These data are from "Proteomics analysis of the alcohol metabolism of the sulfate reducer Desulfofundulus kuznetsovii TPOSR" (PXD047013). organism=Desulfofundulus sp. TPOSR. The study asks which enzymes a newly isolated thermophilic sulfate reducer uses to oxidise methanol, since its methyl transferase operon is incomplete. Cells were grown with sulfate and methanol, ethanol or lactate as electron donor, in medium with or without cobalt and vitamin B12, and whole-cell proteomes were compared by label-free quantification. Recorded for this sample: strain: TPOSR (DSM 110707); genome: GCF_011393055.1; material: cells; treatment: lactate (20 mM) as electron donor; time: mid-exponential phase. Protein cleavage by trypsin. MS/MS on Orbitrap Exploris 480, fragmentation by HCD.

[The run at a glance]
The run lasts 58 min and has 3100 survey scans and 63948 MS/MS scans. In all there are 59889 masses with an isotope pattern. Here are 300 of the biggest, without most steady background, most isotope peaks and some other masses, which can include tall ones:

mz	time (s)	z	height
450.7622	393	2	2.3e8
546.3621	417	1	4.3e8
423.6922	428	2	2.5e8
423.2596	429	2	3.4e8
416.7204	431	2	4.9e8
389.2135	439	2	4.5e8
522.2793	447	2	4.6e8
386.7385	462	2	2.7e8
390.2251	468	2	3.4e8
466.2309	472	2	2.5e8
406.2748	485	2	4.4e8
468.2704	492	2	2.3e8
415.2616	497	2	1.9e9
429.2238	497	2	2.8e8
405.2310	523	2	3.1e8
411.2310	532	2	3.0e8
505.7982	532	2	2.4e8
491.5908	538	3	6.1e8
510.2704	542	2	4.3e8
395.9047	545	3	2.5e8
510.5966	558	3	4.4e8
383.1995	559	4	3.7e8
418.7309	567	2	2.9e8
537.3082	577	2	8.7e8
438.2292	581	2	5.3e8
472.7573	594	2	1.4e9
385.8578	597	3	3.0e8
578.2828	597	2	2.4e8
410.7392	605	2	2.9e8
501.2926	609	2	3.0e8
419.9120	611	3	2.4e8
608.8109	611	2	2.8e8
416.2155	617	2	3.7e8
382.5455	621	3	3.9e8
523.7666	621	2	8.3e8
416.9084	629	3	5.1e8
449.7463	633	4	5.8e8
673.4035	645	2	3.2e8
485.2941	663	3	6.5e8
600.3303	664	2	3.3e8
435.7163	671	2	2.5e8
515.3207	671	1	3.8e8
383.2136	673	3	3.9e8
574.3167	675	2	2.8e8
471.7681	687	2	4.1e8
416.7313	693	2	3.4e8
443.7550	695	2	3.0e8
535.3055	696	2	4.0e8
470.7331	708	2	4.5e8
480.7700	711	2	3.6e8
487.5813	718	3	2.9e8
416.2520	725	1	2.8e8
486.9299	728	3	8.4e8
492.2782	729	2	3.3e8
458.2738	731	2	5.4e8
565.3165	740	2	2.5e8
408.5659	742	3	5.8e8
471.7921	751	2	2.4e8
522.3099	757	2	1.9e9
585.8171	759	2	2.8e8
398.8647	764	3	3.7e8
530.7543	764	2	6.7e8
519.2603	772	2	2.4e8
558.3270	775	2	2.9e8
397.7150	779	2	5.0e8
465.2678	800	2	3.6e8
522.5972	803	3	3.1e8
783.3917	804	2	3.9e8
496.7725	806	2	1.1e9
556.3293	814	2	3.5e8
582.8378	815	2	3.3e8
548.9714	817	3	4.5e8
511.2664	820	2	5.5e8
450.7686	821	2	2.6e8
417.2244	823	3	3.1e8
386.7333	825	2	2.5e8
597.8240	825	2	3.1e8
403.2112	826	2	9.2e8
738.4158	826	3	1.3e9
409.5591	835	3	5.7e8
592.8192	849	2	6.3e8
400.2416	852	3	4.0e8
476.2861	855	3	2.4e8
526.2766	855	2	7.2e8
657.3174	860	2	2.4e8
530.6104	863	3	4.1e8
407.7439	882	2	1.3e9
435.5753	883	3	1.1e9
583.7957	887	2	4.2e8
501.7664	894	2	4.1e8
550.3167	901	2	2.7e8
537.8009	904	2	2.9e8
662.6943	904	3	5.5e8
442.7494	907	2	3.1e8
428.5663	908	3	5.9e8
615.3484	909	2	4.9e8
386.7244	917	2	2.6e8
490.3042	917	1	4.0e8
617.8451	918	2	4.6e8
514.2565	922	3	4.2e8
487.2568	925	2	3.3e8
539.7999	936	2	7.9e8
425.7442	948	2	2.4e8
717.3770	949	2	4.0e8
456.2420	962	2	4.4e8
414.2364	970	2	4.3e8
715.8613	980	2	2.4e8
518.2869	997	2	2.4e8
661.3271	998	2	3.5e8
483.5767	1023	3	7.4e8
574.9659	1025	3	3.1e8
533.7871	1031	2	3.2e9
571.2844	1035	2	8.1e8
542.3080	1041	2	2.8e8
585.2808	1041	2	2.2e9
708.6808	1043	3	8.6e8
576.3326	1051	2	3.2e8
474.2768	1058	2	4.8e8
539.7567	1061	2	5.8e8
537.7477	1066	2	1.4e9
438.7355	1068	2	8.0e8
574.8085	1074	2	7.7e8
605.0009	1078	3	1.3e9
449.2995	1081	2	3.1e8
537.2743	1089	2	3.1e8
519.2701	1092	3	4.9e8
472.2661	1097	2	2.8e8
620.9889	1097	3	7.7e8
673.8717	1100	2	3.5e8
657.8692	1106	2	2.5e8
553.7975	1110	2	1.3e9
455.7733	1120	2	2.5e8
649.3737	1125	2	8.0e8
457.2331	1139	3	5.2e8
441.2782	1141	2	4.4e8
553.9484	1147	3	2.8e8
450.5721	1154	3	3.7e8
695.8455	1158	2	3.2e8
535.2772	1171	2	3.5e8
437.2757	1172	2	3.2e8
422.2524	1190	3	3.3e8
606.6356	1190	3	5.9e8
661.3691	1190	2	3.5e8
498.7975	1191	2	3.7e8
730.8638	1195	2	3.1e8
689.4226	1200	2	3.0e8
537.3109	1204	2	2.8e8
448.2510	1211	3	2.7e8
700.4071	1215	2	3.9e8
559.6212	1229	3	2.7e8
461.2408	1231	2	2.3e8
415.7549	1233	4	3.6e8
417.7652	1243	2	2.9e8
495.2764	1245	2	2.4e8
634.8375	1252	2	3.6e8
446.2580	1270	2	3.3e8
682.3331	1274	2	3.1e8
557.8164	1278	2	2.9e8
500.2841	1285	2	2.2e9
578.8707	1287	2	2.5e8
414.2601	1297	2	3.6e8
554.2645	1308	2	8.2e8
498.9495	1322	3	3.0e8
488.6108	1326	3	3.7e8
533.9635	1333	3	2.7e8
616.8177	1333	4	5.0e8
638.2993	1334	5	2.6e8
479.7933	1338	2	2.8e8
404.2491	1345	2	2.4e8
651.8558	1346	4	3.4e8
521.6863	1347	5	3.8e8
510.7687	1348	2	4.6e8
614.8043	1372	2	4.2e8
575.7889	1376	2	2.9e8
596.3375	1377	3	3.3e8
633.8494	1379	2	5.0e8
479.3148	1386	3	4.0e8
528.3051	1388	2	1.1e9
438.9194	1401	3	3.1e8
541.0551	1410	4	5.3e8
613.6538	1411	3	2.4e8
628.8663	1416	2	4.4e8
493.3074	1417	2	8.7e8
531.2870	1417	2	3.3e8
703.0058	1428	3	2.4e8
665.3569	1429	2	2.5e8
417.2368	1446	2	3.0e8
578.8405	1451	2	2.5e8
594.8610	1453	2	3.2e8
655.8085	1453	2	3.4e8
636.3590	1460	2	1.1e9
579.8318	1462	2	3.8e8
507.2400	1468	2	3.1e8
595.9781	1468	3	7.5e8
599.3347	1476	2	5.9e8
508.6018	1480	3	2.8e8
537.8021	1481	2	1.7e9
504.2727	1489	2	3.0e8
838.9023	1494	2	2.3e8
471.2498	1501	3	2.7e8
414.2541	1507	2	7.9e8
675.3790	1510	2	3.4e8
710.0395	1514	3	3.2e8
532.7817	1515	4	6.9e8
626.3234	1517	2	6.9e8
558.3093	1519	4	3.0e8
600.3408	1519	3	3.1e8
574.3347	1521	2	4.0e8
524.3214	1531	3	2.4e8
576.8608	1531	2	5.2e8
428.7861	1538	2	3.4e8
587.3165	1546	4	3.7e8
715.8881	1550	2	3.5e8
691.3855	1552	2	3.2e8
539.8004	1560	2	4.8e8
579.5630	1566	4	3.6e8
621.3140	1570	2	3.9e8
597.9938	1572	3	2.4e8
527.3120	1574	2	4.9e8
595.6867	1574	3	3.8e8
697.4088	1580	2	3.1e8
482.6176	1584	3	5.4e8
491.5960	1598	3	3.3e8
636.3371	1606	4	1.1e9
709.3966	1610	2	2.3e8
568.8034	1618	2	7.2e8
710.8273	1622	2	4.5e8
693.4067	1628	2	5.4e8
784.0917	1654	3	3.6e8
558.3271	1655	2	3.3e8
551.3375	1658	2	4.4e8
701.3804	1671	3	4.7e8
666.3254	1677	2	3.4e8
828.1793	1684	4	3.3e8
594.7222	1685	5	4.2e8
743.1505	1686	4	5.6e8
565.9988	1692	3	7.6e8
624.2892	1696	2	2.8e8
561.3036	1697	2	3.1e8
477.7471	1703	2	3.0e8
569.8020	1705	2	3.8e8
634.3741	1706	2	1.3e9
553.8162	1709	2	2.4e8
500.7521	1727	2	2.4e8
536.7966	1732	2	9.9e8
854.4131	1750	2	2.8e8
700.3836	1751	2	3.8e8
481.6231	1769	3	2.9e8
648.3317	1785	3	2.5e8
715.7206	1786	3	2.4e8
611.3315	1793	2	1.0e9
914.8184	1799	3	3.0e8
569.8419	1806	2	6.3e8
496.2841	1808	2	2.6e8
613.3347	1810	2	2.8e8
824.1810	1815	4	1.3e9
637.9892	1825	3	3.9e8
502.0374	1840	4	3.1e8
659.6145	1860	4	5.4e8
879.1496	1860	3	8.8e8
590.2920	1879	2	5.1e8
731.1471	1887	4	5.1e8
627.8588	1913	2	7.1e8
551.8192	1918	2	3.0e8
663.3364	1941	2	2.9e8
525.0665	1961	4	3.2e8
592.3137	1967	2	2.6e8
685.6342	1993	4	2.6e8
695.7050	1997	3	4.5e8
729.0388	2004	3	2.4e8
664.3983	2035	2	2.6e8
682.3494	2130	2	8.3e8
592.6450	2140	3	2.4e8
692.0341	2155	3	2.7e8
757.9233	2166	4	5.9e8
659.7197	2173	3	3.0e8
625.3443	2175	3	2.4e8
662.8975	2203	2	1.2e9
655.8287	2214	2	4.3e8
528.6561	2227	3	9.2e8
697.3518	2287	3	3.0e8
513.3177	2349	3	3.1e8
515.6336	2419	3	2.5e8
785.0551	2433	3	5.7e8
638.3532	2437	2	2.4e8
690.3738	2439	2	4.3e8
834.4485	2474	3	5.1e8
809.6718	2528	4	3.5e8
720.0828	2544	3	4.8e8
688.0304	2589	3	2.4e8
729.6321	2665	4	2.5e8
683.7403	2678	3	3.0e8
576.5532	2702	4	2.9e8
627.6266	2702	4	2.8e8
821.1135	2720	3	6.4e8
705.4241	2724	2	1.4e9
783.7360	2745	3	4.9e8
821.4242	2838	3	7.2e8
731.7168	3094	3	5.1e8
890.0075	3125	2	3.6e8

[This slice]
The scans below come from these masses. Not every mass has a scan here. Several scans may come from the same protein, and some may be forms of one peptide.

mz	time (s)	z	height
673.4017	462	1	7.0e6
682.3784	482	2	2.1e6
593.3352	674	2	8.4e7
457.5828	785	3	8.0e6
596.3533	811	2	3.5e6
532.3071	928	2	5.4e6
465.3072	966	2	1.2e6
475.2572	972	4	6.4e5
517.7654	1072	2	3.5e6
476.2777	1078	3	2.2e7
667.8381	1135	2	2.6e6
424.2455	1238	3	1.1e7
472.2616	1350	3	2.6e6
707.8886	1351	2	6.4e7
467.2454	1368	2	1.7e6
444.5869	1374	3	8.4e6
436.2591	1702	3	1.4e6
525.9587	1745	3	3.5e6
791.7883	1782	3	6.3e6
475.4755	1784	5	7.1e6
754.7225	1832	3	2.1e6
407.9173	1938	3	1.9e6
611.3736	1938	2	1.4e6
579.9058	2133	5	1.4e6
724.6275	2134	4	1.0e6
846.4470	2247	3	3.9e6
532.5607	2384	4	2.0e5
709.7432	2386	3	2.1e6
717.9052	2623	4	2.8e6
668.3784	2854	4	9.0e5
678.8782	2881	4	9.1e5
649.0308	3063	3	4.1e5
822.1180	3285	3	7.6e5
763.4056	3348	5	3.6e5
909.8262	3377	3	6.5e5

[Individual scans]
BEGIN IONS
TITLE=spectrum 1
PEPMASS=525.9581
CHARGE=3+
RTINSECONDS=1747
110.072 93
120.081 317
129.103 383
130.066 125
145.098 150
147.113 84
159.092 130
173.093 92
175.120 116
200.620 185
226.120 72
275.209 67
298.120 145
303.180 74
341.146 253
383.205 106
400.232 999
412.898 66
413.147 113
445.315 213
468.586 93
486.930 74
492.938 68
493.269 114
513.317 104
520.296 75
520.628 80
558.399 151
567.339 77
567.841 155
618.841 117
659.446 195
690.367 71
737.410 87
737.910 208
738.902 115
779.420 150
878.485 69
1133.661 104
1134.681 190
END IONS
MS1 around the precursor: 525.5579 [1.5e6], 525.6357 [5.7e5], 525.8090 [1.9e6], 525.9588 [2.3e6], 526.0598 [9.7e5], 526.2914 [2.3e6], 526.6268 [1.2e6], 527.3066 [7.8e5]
Possible identities:
1. VPWGQDSFTLAVKK (0.99)
Peak labels:
  120.081 immonium F
  129.103 y1-H2O
  147.113 y1
  159.092 immonium W
  275.209 y2
  383.205 b3
  445.315 y4
  492.938 y13 3+
  493.269 y13 3+ M+1
  558.399 y5
  659.446 y6
  690.367 y12 2+
  738.902 y13 2+

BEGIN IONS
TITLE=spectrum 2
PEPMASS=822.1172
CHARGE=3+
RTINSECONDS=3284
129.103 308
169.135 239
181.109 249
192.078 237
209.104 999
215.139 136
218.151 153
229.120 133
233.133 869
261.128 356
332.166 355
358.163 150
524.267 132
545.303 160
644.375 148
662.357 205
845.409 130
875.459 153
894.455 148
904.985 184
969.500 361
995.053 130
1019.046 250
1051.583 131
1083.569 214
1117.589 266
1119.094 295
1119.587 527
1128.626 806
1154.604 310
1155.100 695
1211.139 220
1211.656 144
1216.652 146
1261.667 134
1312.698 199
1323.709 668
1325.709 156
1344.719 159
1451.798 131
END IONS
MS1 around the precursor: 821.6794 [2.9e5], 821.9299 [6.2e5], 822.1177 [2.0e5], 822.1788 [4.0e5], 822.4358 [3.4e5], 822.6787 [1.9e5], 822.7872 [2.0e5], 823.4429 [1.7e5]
Possible identities:
1. AHPDVFNILLQVLEDGRLTDAK (0.90)
Peak labels:
  129.103 y1-H2O
  181.109 a2
  209.104 b2
  218.151 y2
  358.163 internal-LED
  875.459 y8
  894.455 b8
  1117.589 y10
  1128.626 y20 2+
  1216.652 y11
  1344.719 y12

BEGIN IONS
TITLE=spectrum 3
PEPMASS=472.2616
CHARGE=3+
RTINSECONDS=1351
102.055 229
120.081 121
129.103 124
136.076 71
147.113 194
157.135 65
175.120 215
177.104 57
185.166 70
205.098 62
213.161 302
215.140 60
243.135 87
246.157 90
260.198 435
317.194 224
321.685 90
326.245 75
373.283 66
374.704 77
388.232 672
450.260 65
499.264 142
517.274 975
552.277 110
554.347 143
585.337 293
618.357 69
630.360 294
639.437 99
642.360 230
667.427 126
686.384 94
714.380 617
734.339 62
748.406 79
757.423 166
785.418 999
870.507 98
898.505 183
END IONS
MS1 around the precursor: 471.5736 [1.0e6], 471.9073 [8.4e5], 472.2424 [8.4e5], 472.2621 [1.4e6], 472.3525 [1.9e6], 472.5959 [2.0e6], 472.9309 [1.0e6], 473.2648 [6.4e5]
Possible identities:
1. VRITDEALEAAAR (0.99)
Peak labels:
  102.055 immonium E
  120.081 b2-NH3 2+
  175.120 y1
  215.140 internal-IT
  243.135 internal-LE
  246.157 y2
  317.194 y3
  388.232 y4
  499.264 y5-H2O
  517.274 y5
  585.337 b5
  630.360 y6
  686.384 a6
  714.380 b6
  757.423 a7
  785.418 b7
  870.507 a8
  898.505 b8

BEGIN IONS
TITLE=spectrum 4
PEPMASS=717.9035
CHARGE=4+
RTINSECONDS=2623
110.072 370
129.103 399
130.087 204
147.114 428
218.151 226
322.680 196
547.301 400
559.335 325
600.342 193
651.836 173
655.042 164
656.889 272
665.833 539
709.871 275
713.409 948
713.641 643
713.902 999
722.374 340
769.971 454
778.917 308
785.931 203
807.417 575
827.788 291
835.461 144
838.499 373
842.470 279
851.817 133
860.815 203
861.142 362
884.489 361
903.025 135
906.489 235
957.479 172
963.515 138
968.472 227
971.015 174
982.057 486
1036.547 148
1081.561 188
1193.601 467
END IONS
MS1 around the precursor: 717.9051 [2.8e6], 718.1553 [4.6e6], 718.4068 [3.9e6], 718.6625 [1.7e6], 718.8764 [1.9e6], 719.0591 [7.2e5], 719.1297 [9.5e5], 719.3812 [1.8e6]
Possible identities:
1. RLNYPYVGTEHLLLGLIREGEGVAAK (0.99)
Peak labels:
  110.072 immonium H
  129.103 y1-H2O
  130.087 y1-NH3
  147.114 y1
  218.151 y2
  322.680 b5 2+
  547.301 b4
  559.335 y16 3+
  600.342 y12 2+
  655.042 y19 3+
  656.889 y13 2+
  665.833 b11 2+
  713.409 p-H2O 4+
  713.641 p-NH3 4+
  722.374 b12 2+
  769.971 y15 2+
  778.917 b13 2+
  807.417 b6
  827.788 b22 3+
  835.461 b14 2+
  838.499 y16 2+
  860.815 b23 3+
  861.142 b23 3+ M+1
  884.489 b24 3+
  903.025 y17 2+
  906.489 b7
  963.515 b8
  982.057 y19 2+
  1193.601 b10

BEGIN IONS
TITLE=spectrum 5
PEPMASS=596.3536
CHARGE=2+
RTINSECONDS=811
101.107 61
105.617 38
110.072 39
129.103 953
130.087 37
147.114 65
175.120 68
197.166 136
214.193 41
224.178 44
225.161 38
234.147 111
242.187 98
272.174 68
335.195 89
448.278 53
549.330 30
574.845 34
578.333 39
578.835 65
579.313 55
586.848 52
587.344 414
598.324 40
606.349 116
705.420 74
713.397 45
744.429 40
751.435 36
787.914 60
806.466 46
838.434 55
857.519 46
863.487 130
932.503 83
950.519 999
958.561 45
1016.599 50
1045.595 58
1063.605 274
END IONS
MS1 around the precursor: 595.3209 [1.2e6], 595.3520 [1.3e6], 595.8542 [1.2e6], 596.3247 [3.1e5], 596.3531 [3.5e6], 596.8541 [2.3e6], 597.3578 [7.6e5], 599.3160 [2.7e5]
Possible identities:
1. KISGTVGTLTSK (0.99)
Peak labels:
  101.107 a1
  129.103 y1-H2O
  130.087 y1-NH3
  147.114 y1
  214.193 a2
  224.178 b2-H2O
  225.161 b2-NH3
  234.147 y2
  242.187 b2
  335.195 y3
  448.278 y4
  549.330 y5
  587.344 p-H2O 2+
  606.349 y6
  705.420 y7
  744.429 b8
  806.466 y8
  857.519 b9
  863.487 y9
  932.503 y10-H2O
  950.519 y10
  958.561 b10
  1045.595 b11
  1063.605 y11

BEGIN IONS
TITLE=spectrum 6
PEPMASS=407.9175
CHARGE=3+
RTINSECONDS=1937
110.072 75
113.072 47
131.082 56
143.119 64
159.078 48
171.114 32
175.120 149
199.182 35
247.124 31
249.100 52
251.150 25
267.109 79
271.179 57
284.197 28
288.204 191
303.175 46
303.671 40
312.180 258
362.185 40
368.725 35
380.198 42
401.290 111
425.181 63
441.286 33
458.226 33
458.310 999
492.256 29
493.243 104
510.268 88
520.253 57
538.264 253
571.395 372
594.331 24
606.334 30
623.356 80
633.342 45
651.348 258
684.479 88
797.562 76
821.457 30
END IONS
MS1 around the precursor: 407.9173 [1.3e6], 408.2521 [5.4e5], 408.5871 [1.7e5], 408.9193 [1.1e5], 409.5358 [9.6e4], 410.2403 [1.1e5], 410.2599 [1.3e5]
Possible identities:
1. GTEHLLLGLIR (0.99)
Peak labels:
  110.072 immonium H
  131.082 a2
  143.119 internal-LG-CO
  159.078 b2
  171.114 internal-LG
  175.120 y1
  249.100 internal-EH-H2O
  251.150 internal-HL
  267.109 internal-EH
  271.179 y2-NH3
  284.197 internal-LLG
  288.204 y2
  401.290 y3
  425.181 b4
  441.286 y4-NH3
  458.310 y4
  510.268 a5
  520.253 b5-H2O
  538.264 b5
  571.395 y5
  623.356 a6
  633.342 b6-H2O
  651.348 b6
  684.479 y6
  797.562 y7
  821.457 b8

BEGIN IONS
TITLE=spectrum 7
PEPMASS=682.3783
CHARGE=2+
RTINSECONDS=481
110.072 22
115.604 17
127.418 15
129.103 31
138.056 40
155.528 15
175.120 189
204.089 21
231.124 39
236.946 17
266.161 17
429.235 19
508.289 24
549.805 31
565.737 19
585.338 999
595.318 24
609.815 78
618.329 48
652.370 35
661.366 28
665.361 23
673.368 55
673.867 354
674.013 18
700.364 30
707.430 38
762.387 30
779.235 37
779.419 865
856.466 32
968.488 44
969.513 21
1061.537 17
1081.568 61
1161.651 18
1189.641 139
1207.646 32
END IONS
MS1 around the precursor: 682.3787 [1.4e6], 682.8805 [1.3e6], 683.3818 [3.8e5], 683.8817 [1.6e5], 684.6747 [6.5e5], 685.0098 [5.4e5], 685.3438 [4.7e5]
Possible identities:
1. KHIERDPALER (0.99)
Peak labels:
  110.072 immonium H
  175.120 y1
  266.161 b2
  508.289 b4
  549.805 y9 2+
  585.338 y5
  595.318 b10 2+
  609.815 y10-NH3 2+
  618.329 y10 2+
  673.368 p-H2O 2+
  673.867 p-NH3 2+
  700.364 y6
  762.387 b6-NH3
  779.419 b6
  856.466 y7
  968.488 y8-NH3
  1081.568 y9-NH3
  1189.641 b10

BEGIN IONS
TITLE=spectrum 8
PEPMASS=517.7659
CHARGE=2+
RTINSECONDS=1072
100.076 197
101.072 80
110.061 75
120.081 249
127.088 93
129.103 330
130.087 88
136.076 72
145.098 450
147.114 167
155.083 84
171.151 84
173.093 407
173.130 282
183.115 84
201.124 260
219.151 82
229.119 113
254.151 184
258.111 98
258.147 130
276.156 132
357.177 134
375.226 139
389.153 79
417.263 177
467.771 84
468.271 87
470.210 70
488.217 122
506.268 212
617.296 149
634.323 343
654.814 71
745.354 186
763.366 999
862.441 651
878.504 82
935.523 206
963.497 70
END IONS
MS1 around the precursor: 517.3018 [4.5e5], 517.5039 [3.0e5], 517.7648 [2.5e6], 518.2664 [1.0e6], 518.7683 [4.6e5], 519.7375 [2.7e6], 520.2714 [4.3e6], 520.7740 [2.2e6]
Possible identities:
1. ATVEQMVEK (0.99)
Peak labels:
  101.072 immonium Q
  129.103 y1-H2O
  130.087 y1-NH3
  145.098 a2
  147.114 y1
  155.083 b2-H2O
  173.093 b2
  173.130 internal-TV-CO
  183.115 internal-TV-H2O
  201.124 internal-TV
  229.119 internal-VE
  254.151 b3-H2O
  258.111 internal-EQ
  258.147 y2-H2O
  276.156 y2
  357.177 internal-VEQ
  375.226 y3
  389.153 internal-EQM
  488.217 internal-VEQM
  506.268 y4
  617.296 y5-NH3
  634.323 y5
  745.354 y6-H2O
  763.366 y6
  862.441 y7
  963.497 y8

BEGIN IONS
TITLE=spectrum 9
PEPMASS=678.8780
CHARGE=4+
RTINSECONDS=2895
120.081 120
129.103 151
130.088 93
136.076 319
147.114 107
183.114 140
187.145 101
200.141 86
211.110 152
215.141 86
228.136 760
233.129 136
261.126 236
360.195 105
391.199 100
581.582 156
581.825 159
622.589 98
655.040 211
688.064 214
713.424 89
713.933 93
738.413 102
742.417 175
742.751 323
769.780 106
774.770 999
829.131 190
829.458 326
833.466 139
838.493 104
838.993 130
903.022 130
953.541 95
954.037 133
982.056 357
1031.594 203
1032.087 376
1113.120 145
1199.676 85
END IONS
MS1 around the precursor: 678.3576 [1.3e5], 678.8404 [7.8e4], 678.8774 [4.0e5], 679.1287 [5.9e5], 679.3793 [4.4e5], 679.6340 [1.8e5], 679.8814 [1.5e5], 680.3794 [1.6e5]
Against scan 4, the neutral mass is about 156.10 Da lighter. Recurring here: scan 4's y1, y16 2+, y17 2+, y19 2+ and y19 3+. Shifted by that mass: scan 4's b4 to 391.199 (b3 here).
Possible identities:
1. LNYPYVGTEHLLLGLIREGEGVAAK (0.90)
Peak labels:
  129.103 y1-H2O
  130.088 y1-NH3
  136.076 immonium Y
  147.114 y1
  200.141 a2
  211.110 b2-NH3
  228.136 b2
  233.129 internal-YP-CO
  261.126 internal-YP
  360.195 internal-PYV
  391.199 b3
  655.040 y19 3+
  688.064 y20 3+
  713.424 y14 2+
  742.417 y21 3+
  742.751 y21 3+ M+1
  774.770 y22 3+
  829.131 y23 3+
  829.458 y23 3+ M+1
  833.466 b15-H2O 2+
  838.493 y16 2+
  838.993 y16 2+ M+1
  903.022 y17 2+
  953.541 y18 2+
  954.037 y18 2+ M+1
  982.056 y19 2+
  1031.594 y20 2+
  1032.087 y20 2+ M+1
  1113.120 y21 2+
  1199.676 y12

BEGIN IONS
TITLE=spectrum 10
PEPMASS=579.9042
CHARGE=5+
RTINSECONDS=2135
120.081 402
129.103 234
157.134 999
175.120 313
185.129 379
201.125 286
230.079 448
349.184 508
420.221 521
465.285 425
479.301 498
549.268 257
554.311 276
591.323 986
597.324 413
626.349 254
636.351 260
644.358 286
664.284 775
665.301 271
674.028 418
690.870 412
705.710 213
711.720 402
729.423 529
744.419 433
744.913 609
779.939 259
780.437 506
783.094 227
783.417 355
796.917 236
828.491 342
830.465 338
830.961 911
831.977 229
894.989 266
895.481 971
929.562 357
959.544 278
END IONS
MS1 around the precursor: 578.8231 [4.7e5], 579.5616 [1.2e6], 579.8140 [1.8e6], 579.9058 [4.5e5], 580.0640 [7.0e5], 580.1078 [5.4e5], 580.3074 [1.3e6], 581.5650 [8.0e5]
Possible identities:
1. LSDRYITDRFLPDKAIDLVDEASSR (0.90)
Peak labels:
  120.081 immonium F
  175.120 y1
  201.125 b2
  349.184 y3
  420.221 y4
  549.268 y5
  664.284 y6
  674.028 b17 3+
  690.870 b11 2+
  711.720 b18 3+
  783.094 b20 3+
  796.917 b13 2+

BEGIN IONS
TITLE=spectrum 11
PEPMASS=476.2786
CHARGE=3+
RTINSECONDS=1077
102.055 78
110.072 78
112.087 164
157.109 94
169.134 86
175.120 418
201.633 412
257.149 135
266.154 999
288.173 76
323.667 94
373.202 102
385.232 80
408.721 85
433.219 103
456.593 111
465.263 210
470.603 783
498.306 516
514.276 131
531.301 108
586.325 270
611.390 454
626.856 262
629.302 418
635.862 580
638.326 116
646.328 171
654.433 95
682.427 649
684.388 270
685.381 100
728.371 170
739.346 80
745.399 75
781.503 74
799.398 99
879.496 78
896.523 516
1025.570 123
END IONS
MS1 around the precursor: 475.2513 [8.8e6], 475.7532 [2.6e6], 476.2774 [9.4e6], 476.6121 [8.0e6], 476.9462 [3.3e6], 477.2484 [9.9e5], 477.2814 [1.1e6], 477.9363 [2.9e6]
Possible identities:
1. RVLELAVDEARR (0.99)
Peak labels:
  102.055 immonium E
  112.087 immonium R-NH3
  157.109 y1-H2O
  175.120 y1
  201.633 y3 2+
  257.149 y4-H2O 2+
  266.154 y4 2+
  323.667 y5 2+
  373.202 y6 2+
  385.232 y3-NH3
  408.721 y7 2+
  465.263 y8 2+
  470.603 p-NH3 3+
  498.306 b4
  514.276 y4-NH3
  531.301 y4
  586.325 y10 2+
  611.390 b5
  626.856 b11 2+
  629.302 y5-NH3
  635.862 y11 2+
  646.328 y5
  654.433 a6
  682.427 b6
  728.371 y6-NH3
  745.399 y6
  781.503 b7
  879.496 b8-NH3
  896.523 b8
  1025.570 b9

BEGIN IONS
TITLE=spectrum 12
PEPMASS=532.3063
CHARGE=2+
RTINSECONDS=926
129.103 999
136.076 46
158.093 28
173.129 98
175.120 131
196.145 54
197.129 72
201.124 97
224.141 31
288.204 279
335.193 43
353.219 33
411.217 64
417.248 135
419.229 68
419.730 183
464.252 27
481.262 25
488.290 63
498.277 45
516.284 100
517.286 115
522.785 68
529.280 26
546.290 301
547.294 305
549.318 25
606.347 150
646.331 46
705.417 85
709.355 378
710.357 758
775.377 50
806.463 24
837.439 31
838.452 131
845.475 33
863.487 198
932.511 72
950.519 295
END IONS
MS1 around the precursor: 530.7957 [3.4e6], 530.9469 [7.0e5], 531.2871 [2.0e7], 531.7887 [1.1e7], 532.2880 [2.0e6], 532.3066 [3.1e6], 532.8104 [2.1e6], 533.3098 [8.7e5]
Relative to scan 5, this peptide measures about 128.09 Da lighter. Recurring here: scan 5's y3, y6, y7, y8, y9 and y10.
Possible identities:
1. ISGTVGTLTSK (0.99)
Peak labels:
  129.103 y1-H2O
  173.129 a2
  201.124 b2
  335.193 y3
  606.347 y6
  705.417 y7
  806.463 y8
  845.475 y9-H2O
  863.487 y9
  932.511 y10-H2O
  950.519 y10

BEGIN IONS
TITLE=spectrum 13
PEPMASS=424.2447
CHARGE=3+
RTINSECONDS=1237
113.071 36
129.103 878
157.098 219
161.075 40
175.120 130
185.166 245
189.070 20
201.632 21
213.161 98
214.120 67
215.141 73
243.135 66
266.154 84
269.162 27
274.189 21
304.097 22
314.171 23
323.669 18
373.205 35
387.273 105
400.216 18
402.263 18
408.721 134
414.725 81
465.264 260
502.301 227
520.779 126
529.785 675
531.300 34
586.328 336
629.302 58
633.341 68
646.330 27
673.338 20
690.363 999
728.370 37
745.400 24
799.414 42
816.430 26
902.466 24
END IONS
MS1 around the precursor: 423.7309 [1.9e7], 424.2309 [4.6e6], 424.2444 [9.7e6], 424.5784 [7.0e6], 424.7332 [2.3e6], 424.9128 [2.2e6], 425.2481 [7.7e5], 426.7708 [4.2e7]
Compared with scan 11, the neutral mass is about 156.10 Da lighter. Recurring here: scan 11's y4 2+, y5, y5 2+, y6, y6 2+, y7 2+, y8 2+ and y10 2+.
Possible identities:
1. VLELAVDEARR (0.99)
Peak labels:
  175.120 y1
  185.166 a2
  201.632 y3 2+
  213.161 b2
  215.141 internal-LE-CO
  243.135 internal-LE
  266.154 y4 2+
  314.171 internal-ELA
  323.669 y5 2+
  373.205 y6 2+
  402.263 y3
  408.721 y7 2+
  465.264 y8 2+
  520.779 y9-H2O 2+
  529.785 y9 2+
  531.300 y4
  586.328 y10 2+
  629.302 y5-NH3
  646.330 y5
  728.370 y6-NH3
  745.400 y6
  799.414 y7-NH3
  816.430 y7
Further peaks fit a co-eluting peptide: GVGMDIVR, charge 2, m/z 423.73; its peaks: b2 157.098, b3 214.120, y2 274.189, y3 387.273, y4 502.301, y5 633.341, y6 690.363

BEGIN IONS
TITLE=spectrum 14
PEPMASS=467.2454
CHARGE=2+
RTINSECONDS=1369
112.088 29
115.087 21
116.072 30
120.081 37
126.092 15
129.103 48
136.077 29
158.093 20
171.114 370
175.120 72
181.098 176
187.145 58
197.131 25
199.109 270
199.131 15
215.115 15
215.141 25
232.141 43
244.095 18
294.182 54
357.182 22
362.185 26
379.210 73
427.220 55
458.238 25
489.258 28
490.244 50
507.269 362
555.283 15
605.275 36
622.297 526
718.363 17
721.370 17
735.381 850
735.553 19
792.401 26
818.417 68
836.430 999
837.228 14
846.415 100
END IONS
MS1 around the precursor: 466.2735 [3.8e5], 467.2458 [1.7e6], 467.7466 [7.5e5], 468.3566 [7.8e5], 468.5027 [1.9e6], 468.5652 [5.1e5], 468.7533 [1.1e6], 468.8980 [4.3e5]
Possible identities:
1. PTLDQFGR (0.99)
Peak labels:
  112.088 immonium R-NH3
  120.081 immonium F
  158.093 y1-NH3
  171.114 a2
  175.120 y1
  181.098 b2-H2O
  187.145 internal-TL-CO
  197.131 internal-TL-H2O
  199.109 b2
  215.115 y2-NH3
  215.141 internal-TL
  232.141 y2
  244.095 internal-DQ
  294.182 b3-H2O
  362.185 y3-NH3
  379.210 y3
  427.220 b4
  458.238 p-H2O 2+
  489.258 y4-H2O
  490.244 y4-NH3
  507.269 y4
  555.283 b5
  605.275 y5-NH3
  622.297 y5
  735.381 y6
  818.417 y7-H2O
  836.430 y7

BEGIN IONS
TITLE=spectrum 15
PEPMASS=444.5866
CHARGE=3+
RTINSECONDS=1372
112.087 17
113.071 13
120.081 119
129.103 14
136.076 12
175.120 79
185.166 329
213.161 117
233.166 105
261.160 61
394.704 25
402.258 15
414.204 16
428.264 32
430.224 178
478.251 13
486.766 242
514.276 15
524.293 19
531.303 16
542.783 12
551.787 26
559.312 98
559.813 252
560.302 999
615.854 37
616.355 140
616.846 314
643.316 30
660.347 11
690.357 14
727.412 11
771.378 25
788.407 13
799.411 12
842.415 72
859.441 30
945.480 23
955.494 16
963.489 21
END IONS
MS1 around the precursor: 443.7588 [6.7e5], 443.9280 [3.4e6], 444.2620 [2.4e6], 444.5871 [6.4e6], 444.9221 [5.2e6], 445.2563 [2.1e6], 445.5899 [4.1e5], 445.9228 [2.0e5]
Possible identities:
1. VLFLAQEEARR (0.99)
Peak labels:
  112.087 immonium R-NH3
  120.081 immonium F
  175.120 y1
  185.166 a2
  213.161 b2
  233.166 internal-LF-CO
  261.160 internal-LF
  394.704 y6 2+
  402.258 y3
  430.224 y7 2+
  478.251 y8-NH3 2+
  486.766 y8 2+
  514.276 y4-NH3
  531.303 y4
  551.787 y9-NH3 2+
  560.302 y9 2+
  616.846 y10 2+
  643.316 y5-NH3
  660.347 y5
  771.378 y6-NH3
  788.407 y6
  842.415 y7-NH3
  859.441 y7
  955.494 y8-NH3

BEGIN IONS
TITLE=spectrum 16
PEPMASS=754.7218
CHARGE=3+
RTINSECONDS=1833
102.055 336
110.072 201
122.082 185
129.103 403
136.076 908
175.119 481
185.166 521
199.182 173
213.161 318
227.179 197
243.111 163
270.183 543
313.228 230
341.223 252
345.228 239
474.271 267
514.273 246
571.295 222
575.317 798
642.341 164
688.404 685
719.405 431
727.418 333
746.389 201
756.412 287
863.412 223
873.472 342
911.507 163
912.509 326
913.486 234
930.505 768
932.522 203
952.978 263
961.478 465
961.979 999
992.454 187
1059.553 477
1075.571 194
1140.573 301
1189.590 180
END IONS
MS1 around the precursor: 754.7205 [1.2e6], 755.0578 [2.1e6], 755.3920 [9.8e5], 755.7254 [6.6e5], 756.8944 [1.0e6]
Possible identities:
1. LVGAPPGYVGYEEGGQLTEAVR (0.99)
Peak labels:
  102.055 immonium E
  136.076 immonium Y
  175.119 y1
  185.166 a2
  213.161 b2
  243.111 internal-GGQ
  270.183 b3
  313.228 a4
  341.223 b4
  345.228 y3
  474.271 y4
  514.273 internal-PPGYV
  571.295 internal-PPGYVG
  575.317 y5
  688.404 y6
  873.472 y8
  911.507 b10
  912.509 y9-H2O
  913.486 y9-NH3
  930.505 y9
  952.978 y18-NH3 2+
  961.478 y18 2+
  961.979 y18 2+ M+1
  1059.553 y10

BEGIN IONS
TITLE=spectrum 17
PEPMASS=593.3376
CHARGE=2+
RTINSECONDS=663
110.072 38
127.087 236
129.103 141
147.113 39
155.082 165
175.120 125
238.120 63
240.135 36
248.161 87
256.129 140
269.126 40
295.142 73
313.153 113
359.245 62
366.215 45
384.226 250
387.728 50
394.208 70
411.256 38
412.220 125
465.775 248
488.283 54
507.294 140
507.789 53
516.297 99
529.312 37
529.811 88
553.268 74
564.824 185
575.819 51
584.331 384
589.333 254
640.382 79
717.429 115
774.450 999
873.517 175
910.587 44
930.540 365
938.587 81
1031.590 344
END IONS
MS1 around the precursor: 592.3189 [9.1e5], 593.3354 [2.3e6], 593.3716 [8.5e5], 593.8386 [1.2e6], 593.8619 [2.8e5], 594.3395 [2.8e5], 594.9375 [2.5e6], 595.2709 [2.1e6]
Possible identities:
1. GPTGVGKTELAR (0.80)
2. GPTGVGKTEIAR (0.20)
Peak labels for the first candidate:
  127.087 a2
  155.082 b2
  175.120 y1
  238.120 b3-H2O
  256.129 b3
  295.142 b4-H2O
  313.153 b4
  359.245 y3
  384.226 a5
  387.728 y7 2+
  394.208 b5-H2O
  412.220 b5
  465.775 y9 2+
  488.283 y4
  507.294 y10-H2O 2+
  507.789 y10-NH3 2+
  516.297 y10 2+
  564.824 y11 2+
  584.331 p-H2O 2+
  589.333 y5
  717.429 y6
  774.450 y7
  873.517 y8
  930.540 y9
  1031.590 y10

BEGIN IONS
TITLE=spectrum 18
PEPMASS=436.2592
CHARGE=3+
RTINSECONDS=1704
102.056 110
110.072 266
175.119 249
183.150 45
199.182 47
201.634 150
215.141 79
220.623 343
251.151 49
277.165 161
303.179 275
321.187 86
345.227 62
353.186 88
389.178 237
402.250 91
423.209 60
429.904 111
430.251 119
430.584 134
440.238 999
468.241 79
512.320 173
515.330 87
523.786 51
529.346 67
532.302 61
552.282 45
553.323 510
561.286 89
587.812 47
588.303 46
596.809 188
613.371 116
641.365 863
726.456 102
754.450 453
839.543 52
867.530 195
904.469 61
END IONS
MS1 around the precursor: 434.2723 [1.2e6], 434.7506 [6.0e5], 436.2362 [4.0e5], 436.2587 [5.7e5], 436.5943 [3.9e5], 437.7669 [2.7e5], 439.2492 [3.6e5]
Possible identities:
1. LRLEEILHQR (0.99)
Peak labels:
  102.056 immonium E
  110.072 immonium H
  175.119 y1
  220.623 y3 2+
  251.151 internal-LH
  277.165 y4 2+
  303.179 y2
  321.187 b5 2+
  423.209 y3-NH3
  430.584 p-NH3 3+
  440.238 y3
  512.320 b4
  553.323 y4
  613.371 a5
  641.365 b5
  726.456 a6
  754.450 b6
  839.543 a7
  867.530 b7

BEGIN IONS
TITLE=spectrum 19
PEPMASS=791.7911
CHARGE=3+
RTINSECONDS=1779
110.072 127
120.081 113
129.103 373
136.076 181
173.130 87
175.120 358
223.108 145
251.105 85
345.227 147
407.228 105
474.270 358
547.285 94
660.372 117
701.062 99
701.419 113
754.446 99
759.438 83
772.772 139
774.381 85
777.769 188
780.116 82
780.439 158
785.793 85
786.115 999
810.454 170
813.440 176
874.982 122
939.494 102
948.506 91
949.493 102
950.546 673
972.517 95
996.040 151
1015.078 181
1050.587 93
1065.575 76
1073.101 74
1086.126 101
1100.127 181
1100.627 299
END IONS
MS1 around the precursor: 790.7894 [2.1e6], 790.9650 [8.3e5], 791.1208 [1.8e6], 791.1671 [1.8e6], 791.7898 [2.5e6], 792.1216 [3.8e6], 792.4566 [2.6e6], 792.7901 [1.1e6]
Possible identities:
1. LLRLEEILHQRVVGQDEAVR (0.99)
Peak labels:
  110.072 immonium H
  175.120 y1
  345.227 y3
  474.270 y4
  701.419 b11 2+
  754.446 b6
  774.381 y7
  785.793 p-H2O 3+
  786.115 p-NH3 3+
  810.454 y14 2+
  874.982 y15 2+
  939.494 y16 2+
  950.546 b16 2+
  972.517 y9
  996.040 y17 2+
  1015.078 b17 2+
  1050.587 b18 2+
  1065.575 y18-NH3 2+
  1100.127 b19 2+
  1100.627 b19 2+ M+1

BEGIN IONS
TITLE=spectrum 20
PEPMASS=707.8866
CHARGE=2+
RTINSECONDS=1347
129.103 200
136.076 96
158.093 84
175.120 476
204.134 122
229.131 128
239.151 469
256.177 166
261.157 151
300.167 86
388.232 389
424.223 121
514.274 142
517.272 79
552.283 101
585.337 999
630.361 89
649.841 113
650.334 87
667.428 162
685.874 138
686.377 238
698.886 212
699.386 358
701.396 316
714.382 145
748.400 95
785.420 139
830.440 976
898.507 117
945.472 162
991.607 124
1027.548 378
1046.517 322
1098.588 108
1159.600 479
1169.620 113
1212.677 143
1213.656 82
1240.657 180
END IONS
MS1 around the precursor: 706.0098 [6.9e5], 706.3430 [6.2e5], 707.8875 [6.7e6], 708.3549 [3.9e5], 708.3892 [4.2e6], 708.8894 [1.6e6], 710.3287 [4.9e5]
The same neutral mass as scan 3, in a different charge state and at about the same time. The peaks in common include scan 3's b5, b6, b7, b8, y1, y4, y5 and y6.
Possible identities:
1. VRITDEALEAAAR (0.99)
Peak labels:
  158.093 y1-NH3
  175.120 y1
  229.131 y2-NH3
  239.151 b2-NH3
  256.177 b2
  300.167 y3-NH3
  388.232 y4
  514.274 b9 2+
  517.272 y5
  585.337 b5
  630.361 y6
  649.841 y12-NH3 2+
  698.886 p-H2O 2+
  699.386 p-H2O 2+ M+1
  701.396 y7
  714.382 b6
  785.420 b7
  830.440 y8
  898.507 b8
  945.472 y9
  1027.548 b9
  1046.517 y10
  1098.588 b10
  1159.600 y11
  1169.620 b11
  1240.657 b12

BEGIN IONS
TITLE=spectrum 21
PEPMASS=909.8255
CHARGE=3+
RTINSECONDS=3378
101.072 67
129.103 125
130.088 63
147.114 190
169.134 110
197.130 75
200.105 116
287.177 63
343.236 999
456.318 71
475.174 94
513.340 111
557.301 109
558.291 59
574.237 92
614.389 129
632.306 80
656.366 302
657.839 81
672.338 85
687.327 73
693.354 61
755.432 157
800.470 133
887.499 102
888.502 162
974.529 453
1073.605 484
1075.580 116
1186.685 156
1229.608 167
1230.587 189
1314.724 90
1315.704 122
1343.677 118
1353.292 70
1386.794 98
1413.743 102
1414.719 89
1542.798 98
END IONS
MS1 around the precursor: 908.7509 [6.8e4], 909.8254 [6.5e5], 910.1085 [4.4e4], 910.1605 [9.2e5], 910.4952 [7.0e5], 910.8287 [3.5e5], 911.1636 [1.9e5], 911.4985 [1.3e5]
Possible identities:
1. GKEELVVTEEDIAQIVSSWTGIPVK (0.99)
Peak labels:
  101.072 immonium Q
  129.103 y1-H2O
  130.088 y1-NH3
  147.114 y1
  169.134 internal-PV-CO
  197.130 internal-PV
  200.105 internal-AQ
  287.177 a3
  343.236 y3
  456.318 y4
  513.340 y5
  557.301 b5
  614.389 y6
  656.366 b6
  755.432 b7
  800.470 y7
  887.499 y8
  974.529 y9
  1073.605 y10
  1186.685 y11
  1229.608 b11
  1314.724 y12

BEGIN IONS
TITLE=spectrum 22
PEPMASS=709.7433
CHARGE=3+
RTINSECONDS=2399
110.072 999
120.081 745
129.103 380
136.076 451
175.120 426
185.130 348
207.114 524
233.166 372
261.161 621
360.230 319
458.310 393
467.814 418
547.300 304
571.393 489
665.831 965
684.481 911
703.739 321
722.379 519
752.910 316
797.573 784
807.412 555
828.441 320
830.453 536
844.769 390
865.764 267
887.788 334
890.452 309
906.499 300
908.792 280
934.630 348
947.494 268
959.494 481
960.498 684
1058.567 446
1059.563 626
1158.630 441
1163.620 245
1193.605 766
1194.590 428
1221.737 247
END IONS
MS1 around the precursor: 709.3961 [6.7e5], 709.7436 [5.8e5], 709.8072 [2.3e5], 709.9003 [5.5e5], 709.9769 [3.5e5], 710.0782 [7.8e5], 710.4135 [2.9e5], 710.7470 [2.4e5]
Compared with scan 4, the neutral mass is about 741.38 Da lighter. Shared peaks include scan 4's b4, b6, b7, b10, b11 2+ and b12 2+. Moved by the same mass, divided by the ion's charge: scan 4's y16 2+ to 467.814 (y8 2+ here).
Possible identities:
1. RLNYPYVGTEHLLLGLIR (0.99)
Peak labels:
  110.072 immonium H
  136.076 immonium Y
  175.120 y1
  458.310 y4
  467.814 y8 2+
  547.300 b4
  571.393 y5
  665.831 b11 2+
  684.481 y6
  703.739 p-H2O 3+
  722.379 b12 2+
  797.573 y7
  807.412 b6
  906.499 b7
  934.630 y8
  1193.605 b10
  1221.737 y11

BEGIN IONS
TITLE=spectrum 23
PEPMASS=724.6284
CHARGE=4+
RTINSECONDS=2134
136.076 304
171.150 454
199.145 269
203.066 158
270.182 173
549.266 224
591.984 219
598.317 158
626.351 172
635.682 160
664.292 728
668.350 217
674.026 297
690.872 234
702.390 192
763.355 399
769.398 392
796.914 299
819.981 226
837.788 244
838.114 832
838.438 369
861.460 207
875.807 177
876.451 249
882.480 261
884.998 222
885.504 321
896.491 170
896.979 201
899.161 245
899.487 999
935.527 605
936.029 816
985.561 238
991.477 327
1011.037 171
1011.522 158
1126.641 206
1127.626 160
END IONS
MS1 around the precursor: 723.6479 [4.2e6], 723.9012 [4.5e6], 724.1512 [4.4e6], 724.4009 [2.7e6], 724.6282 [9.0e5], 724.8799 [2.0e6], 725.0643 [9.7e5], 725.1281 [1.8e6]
Same neutral mass as scan 10, in a different charge state and at about the same time. The peaks in common include scan 10's b11 2+, b13 2+, b17 3+, y5 and y6.
Possible identities:
1. LSDRYITDRFLPDKAIDLVDEASSR (0.90)
Peak labels:
  136.076 immonium Y
  549.266 y5
  635.682 b16 3+
  664.292 y6
  674.026 b17 3+
  690.872 b11 2+
  763.355 y7
  796.914 b13 2+
  876.451 y8
  991.477 y9

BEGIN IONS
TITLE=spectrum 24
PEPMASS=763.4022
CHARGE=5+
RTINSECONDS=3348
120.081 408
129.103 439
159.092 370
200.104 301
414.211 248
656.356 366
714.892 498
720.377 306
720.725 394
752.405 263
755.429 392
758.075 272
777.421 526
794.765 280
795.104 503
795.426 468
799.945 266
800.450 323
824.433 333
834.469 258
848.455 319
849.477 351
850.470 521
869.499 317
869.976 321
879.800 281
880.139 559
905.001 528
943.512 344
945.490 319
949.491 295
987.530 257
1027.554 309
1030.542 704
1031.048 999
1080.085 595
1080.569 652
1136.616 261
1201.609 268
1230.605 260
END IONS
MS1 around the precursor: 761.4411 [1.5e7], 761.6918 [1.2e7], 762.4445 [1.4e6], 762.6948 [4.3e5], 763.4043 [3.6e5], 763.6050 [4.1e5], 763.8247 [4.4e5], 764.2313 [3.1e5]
Possible identities:
1. GKEELVVTEEDIAQIVSSWTGIPVKKLAEEETER (0.90)
Peak labels:
  159.092 immonium W
  656.356 b6
  714.892 y12 2+
  720.377 y19 3+
  755.429 b7
  758.075 y20 3+
  799.945 y14 2+
  800.450 y14 2+ M+1
  824.433 y22 3+
  850.470 y15 2+
  943.512 y16 2+
  1030.542 y18 2+
  1031.048 y18 2+ M+1
  1080.085 y19 2+
  1136.616 y20 2+

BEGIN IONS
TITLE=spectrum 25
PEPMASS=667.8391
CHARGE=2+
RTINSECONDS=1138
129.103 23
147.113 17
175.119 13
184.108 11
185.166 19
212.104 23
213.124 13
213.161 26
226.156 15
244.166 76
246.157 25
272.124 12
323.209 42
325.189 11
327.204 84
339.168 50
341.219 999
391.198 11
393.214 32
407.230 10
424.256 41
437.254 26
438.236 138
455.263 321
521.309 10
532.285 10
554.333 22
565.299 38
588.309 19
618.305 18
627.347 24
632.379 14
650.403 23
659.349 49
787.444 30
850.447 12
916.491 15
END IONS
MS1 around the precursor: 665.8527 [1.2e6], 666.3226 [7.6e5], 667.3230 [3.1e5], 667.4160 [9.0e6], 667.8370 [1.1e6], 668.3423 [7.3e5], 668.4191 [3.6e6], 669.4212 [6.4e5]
Possible identities:
1. VGDFEKAAAEAAR (0.90)
Peak labels:
  129.103 a2
  175.119 y1
  246.157 y2
  272.124 b3
  532.285 y10 2+
  588.309 y6
  618.305 y12 2+
  659.349 y7
  787.444 y8
  916.491 y9

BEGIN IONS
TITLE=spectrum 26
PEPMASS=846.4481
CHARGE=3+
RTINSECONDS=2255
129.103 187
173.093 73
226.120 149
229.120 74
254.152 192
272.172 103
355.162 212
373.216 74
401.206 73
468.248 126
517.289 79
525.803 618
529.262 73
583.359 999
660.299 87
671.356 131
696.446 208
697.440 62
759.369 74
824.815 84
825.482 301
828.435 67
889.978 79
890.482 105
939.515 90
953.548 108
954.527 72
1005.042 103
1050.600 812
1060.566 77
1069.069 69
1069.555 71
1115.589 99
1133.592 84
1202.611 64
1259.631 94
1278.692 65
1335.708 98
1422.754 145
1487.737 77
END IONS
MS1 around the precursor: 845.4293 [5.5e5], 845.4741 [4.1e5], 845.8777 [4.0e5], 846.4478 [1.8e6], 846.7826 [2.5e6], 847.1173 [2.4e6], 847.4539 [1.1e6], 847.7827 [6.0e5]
Possible identities:
1. ATVEQMVEKVSGPMPQEIPLTPR (0.99)
Peak labels:
  173.093 b2
  226.120 internal-PQ
  229.120 internal-VE
  254.152 b3-H2O
  272.172 y2
  355.162 internal-PQE
  373.216 y3
  401.206 b4
  468.248 internal-PQEI
  517.289 y9-NH3 2+
  525.803 y9 2+
  529.262 b5
  583.359 y5
  660.299 b6
  696.446 y6
  759.369 b7
  825.482 y7
  889.978 y16 2+
  890.482 y16 2+ M+1
  939.515 y17 2+
  953.548 y8
  1005.042 y18 2+
  1050.600 y9
  1060.566 y19-NH3 2+
  1069.069 y19 2+
  1115.589 b10
  1133.592 b21 2+
  1202.611 b11
  1259.631 b12
  1278.692 y11
  1335.708 y12
  1422.754 y13
  1487.737 b14

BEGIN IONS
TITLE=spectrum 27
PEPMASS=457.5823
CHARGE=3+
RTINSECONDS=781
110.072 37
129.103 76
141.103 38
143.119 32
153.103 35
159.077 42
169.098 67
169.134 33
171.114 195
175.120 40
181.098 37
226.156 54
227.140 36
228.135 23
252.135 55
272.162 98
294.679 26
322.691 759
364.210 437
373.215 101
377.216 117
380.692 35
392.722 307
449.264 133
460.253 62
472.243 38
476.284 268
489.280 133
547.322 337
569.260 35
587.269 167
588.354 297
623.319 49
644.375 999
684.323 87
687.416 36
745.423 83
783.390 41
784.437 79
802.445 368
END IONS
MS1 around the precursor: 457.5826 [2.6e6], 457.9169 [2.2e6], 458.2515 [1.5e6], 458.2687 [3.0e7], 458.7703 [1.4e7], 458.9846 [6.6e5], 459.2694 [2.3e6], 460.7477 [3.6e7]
Possible identities:
1. DDKLDPVVGREK (0.90)
Peak labels:
  129.103 y1-H2O
  294.679 y5 2+
  472.243 b4
  489.280 y4
  569.260 b5-H2O
  587.269 b5
  588.354 y5
  684.323 b6
  687.416 y6
  783.390 b7
Further peaks fit a co-eluting peptide: IGTPAVTTR, charge 2, m/z 458.27; its peaks: b2 171.114, y1 175.120, b3 272.162, y3 377.216, y4 476.284, y5 547.322, y6 644.375, y7 745.423, y8 802.445

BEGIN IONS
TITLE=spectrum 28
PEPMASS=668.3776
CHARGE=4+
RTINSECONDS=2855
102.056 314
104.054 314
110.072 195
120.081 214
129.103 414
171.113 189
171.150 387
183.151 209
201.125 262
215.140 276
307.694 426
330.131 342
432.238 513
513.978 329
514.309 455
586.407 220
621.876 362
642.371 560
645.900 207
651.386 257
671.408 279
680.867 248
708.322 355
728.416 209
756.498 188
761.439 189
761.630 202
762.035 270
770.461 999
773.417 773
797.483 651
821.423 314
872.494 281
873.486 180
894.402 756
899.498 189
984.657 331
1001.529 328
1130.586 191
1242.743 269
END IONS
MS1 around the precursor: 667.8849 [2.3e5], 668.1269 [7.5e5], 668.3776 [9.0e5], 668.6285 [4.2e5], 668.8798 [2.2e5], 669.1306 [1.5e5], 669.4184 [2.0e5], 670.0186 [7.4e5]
Possible identities:
1. RFQPIMVEEPTVEETIAILKGLR as its M+1 isotope (0.90)
Peak labels:
  102.056 immonium E
  104.054 immonium M
  120.081 immonium F
  171.113 internal-GL
  201.125 internal-TV
  215.140 internal-TI
  432.238 b3
  513.978 y14 3+
  514.309 y14 3+ M+1
  586.407 y5
  621.876 y11 2+
  642.371 b5
  671.408 y12 2+
  770.461 y14 2+
  773.417 b6
  872.494 b7
  899.498 y16 2+
  984.657 y9
  1001.529 b8
  1130.586 b9
  1242.743 y11

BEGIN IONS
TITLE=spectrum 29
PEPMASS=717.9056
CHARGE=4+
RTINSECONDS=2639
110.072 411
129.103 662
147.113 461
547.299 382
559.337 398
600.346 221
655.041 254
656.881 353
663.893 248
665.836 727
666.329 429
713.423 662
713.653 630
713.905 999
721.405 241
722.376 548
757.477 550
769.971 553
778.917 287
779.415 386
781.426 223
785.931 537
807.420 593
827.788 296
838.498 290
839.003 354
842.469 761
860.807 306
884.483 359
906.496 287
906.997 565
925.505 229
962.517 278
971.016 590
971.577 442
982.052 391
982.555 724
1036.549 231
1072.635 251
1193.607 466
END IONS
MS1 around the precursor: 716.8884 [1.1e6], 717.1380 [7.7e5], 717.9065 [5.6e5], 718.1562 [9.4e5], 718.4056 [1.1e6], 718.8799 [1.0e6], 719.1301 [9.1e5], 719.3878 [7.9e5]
The same precursor as scan 4 and at about the same time. The peaks in common include scan 4's y1, y12 2+, y13 2+, y15 2+, y16 2+, y16 3+, y19 2+ and y19 3+.
Possible identities:
1. RLNYPYVGTEHLLLGLIREGEGVAAK (0.90)
Peak labels:
  110.072 immonium H
  129.103 y1-H2O
  147.113 y1
  547.299 b4
  559.337 y16 3+
  600.346 y12 2+
  655.041 y19 3+
  656.881 y13 2+
  665.836 b11 2+
  713.423 y14 2+
  713.653 p-NH3 4+
  713.905 p-NH3 4+ M+1
  722.376 b12 2+
  769.971 y15 2+
  778.917 b13 2+
  779.415 b13 2+ M+1
  807.420 b6
  827.788 b22 3+
  838.498 y16 2+
  839.003 y16 2+ M+1
  860.807 b23 3+
  884.483 b24 3+
  906.496 b7
  982.052 y19 2+
  982.555 y19 2+ M+1
  1193.607 b10

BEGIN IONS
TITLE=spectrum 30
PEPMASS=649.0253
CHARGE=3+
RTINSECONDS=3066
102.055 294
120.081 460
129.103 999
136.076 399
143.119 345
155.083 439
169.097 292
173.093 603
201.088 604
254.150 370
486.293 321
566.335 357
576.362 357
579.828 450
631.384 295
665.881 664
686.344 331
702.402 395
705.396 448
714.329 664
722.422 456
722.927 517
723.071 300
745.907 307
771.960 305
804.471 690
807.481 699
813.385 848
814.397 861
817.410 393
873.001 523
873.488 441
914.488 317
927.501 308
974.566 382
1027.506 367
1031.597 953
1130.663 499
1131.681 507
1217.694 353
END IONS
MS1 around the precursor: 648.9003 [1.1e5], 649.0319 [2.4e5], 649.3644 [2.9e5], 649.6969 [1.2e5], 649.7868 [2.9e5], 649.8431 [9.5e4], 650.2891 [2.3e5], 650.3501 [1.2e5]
Possible identities:
1. AEMAVILSSLLDRNWVK (0.90)
Peak labels:
  102.055 immonium E
  129.103 y1-H2O
  173.093 a2
  201.088 b2
  665.881 y11 2+
  702.402 y5
  722.422 y12 2+
  722.927 y12 2+ M+1
  771.960 y13 2+
  807.481 y14 2+
  873.001 y15 2+
  1217.694 y10

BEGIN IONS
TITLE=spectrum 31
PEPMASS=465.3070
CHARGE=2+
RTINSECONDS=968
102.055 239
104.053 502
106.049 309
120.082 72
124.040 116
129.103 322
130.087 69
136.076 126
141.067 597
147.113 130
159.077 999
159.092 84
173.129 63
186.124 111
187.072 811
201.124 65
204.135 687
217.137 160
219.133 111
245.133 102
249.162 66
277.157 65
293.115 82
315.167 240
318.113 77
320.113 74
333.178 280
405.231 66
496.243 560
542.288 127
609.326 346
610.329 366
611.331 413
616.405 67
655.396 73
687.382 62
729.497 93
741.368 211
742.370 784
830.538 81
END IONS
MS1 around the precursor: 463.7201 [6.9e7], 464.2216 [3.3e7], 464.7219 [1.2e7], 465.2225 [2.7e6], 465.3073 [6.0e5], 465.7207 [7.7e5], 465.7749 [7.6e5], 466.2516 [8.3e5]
Possible identities:
1. VTLLEVKK (0.90)
Peak labels:
  102.055 immonium E
  129.103 y1-H2O
  130.087 y1-NH3
  147.113 y1
  173.129 a2
  201.124 b2
  616.405 y5
  729.497 y6
  830.538 y7

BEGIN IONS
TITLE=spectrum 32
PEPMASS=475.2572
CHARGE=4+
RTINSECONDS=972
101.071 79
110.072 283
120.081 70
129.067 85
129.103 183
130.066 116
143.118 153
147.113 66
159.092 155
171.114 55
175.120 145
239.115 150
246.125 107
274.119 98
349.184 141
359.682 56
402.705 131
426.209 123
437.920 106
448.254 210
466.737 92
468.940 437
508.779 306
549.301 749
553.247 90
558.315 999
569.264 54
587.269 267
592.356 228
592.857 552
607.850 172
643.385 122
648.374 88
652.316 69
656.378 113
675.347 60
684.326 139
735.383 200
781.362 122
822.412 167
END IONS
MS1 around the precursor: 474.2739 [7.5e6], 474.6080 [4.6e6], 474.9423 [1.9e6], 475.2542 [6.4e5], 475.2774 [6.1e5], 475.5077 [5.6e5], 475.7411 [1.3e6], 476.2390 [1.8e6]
Against scan 27, the neutral mass is about 527.27 Da heavier. The peaks in common include that scan's b5 and b6. Moved by the same mass, divided by the ion's charge: that scan's y5 2+ to 558.315 (y9 2+ here).
Possible identities:
1. DDKLDPVVGREKEIER (0.90)
Peak labels:
  175.120 y1
  437.920 y11 3+
  508.779 y8 2+
  558.315 y9 2+
  569.264 b5-H2O
  587.269 b5
  607.850 y10 2+
  656.378 y11 2+
  684.326 b6

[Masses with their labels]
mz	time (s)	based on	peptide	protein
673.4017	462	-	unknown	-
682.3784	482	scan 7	KHIERDPALER	ATP-dependent Clp protease ATP-binding subunit ClpC (A0A1M6JZ95)
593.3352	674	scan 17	GPTGVGKTELAR (I or L uncertain)	ATP-dependent Clp protease ATP-binding subunit ClpC (A0A1M6JZ95)
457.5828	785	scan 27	DDKLDPVVGREK	ATP-dependent Clp protease ATP-binding subunit ClpC (A0A1M6JZ95)
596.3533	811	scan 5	KISGTVGTLTSK	S-layer homology domain-containing protein (A0A1M6FQG8)
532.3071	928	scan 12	ISGTVGTLTSK	S-layer homology domain-containing protein (A0A1M6FQG8)
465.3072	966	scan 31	VTLLEVKK	S-layer homology domain-containing protein (A0A1M6FQG8)
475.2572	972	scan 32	DDKLDPVVGREKEIER	ATP-dependent Clp protease ATP-binding subunit ClpC (A0A1M6JZ95)
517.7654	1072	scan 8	ATVEQMVEK	ATP-dependent Clp protease ATP-binding subunit ClpC (A0A1M6JZ95)
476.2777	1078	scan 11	RVLELAVDEARR	ATP-dependent Clp protease ATP-binding subunit ClpC (A0A1M6JZ95)
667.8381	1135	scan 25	VGDFEKAAAEAAR	S-layer homology domain-containing protein (A0A1M6FQG8)
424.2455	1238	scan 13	VLELAVDEARR	ATP-dependent Clp protease ATP-binding subunit ClpC (A0A1M6JZ95)
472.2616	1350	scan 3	VRITDEALEAAAR	ATP-dependent Clp protease ATP-binding subunit ClpC (A0A1M6JZ95)
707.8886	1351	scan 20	VRITDEALEAAAR	ATP-dependent Clp protease ATP-binding subunit ClpC (A0A1M6JZ95)
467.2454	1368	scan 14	PTLDQFGR	ATP-dependent Clp protease ATP-binding subunit ClpC (A0A1M6JZ95)
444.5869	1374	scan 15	VLFLAQEEARR	ATP-dependent Clp protease ATP-binding subunit ClpC (A0A1M6JZ95)
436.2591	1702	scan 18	LRLEEILHQR	ATP-dependent Clp protease ATP-binding subunit ClpC (A0A1M6JZ95)
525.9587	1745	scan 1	VPWGQDSFTLAVKK	S-layer homology domain-containing protein (A0A1M6FQG8)
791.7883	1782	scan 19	LLRLEEILHQRVVGQDEAVR	ATP-dependent Clp protease ATP-binding subunit ClpC (A0A1M6JZ95)
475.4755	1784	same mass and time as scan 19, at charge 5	LLRLEEILHQRVVGQDEAVR	ATP-dependent Clp protease ATP-binding subunit ClpC (A0A1M6JZ95)
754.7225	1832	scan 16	LVGAPPGYVGYEEGGQLTEAVR	ATP-dependent Clp protease ATP-binding subunit ClpC (A0A1M6JZ95)
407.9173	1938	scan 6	GTEHLLLGLIR	ATP-dependent Clp protease ATP-binding subunit ClpC (A0A1M6JZ95)
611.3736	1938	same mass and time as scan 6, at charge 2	GTEHLLLGLIR	ATP-dependent Clp protease ATP-binding subunit ClpC (A0A1M6JZ95)
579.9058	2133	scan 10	LSDRYITDRFLPDKAIDLVDEASSR	ATP-dependent Clp protease ATP-binding subunit ClpC (A0A1M6JZ95)
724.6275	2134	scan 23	LSDRYITDRFLPDKAIDLVDEASSR	ATP-dependent Clp protease ATP-binding subunit ClpC (A0A1M6JZ95)
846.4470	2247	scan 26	ATVEQMVEKVSGPMPQEIPLTPR	ATP-dependent Clp protease ATP-binding subunit ClpC (A0A1M6JZ95)
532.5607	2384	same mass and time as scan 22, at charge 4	RLNYPYVGTEHLLLGLIR	ATP-dependent Clp protease ATP-binding subunit ClpC (A0A1M6JZ95)
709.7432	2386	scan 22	RLNYPYVGTEHLLLGLIR	ATP-dependent Clp protease ATP-binding subunit ClpC (A0A1M6JZ95)
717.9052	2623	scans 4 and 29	RLNYPYVGTEHLLLGLIREGEGVAAK	ATP-dependent Clp protease ATP-binding subunit ClpC (A0A1M6JZ95)
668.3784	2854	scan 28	RFQPIMVEEPTVEETIAILKGLR as its M+1 isotope	ATP-dependent Clp protease ATP-binding subunit ClpC (A0A1M6JZ95)
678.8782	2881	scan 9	LNYPYVGTEHLLLGLIREGEGVAAK	ATP-dependent Clp protease ATP-binding subunit ClpC (A0A1M6JZ95)
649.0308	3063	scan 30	AEMAVILSSLLDRNWVK	S-layer homology domain-containing protein (A0A1M6FQG8)
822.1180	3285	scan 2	AHPDVFNILLQVLEDGRLTDAK	ATP-dependent Clp protease ATP-binding subunit ClpC (A0A1M6JZ95)
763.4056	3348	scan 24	GKEELVVTEEDIAQIVSSWTGIPVKKLAEEETER	ATP-dependent Clp protease ATP-binding subunit ClpC (A0A1M6JZ95)
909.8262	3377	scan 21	GKEELVVTEEDIAQIVSSWTGIPVK	ATP-dependent Clp protease ATP-binding subunit ClpC (A0A1M6JZ95)

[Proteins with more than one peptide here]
- Scans 1, 5, 12, 25, 30 and 31: 6 peptides of S-layer homology domain-containing protein (SAMN02745219_01513, A0A1M6FQG8, Desulfofundulus thermosubterraneus). These scans cover residues 85-97, 121-134, 224-240 and 392-410 of its 554 residues.
- Scans 2, 3, 4, 6, 7, 8, 9, 10, 11, 13, 14, 15, 16, 17, 18, 19, 20, 21, 22, 23, 24, 26, 27, 28, 29 and 32: 23 peptides of ATP-dependent Clp protease ATP-binding subunit ClpC (SAMN02745219_02750, A0A1M6JZ95, Desulfofundulus thermosubterraneus). These scans cover residues 13-48, 62-84, 87-98, 166-173, 181-196, 327-360, 369-406, 470-523, 550-561, 591-612 and 627-648 of its 828 residues.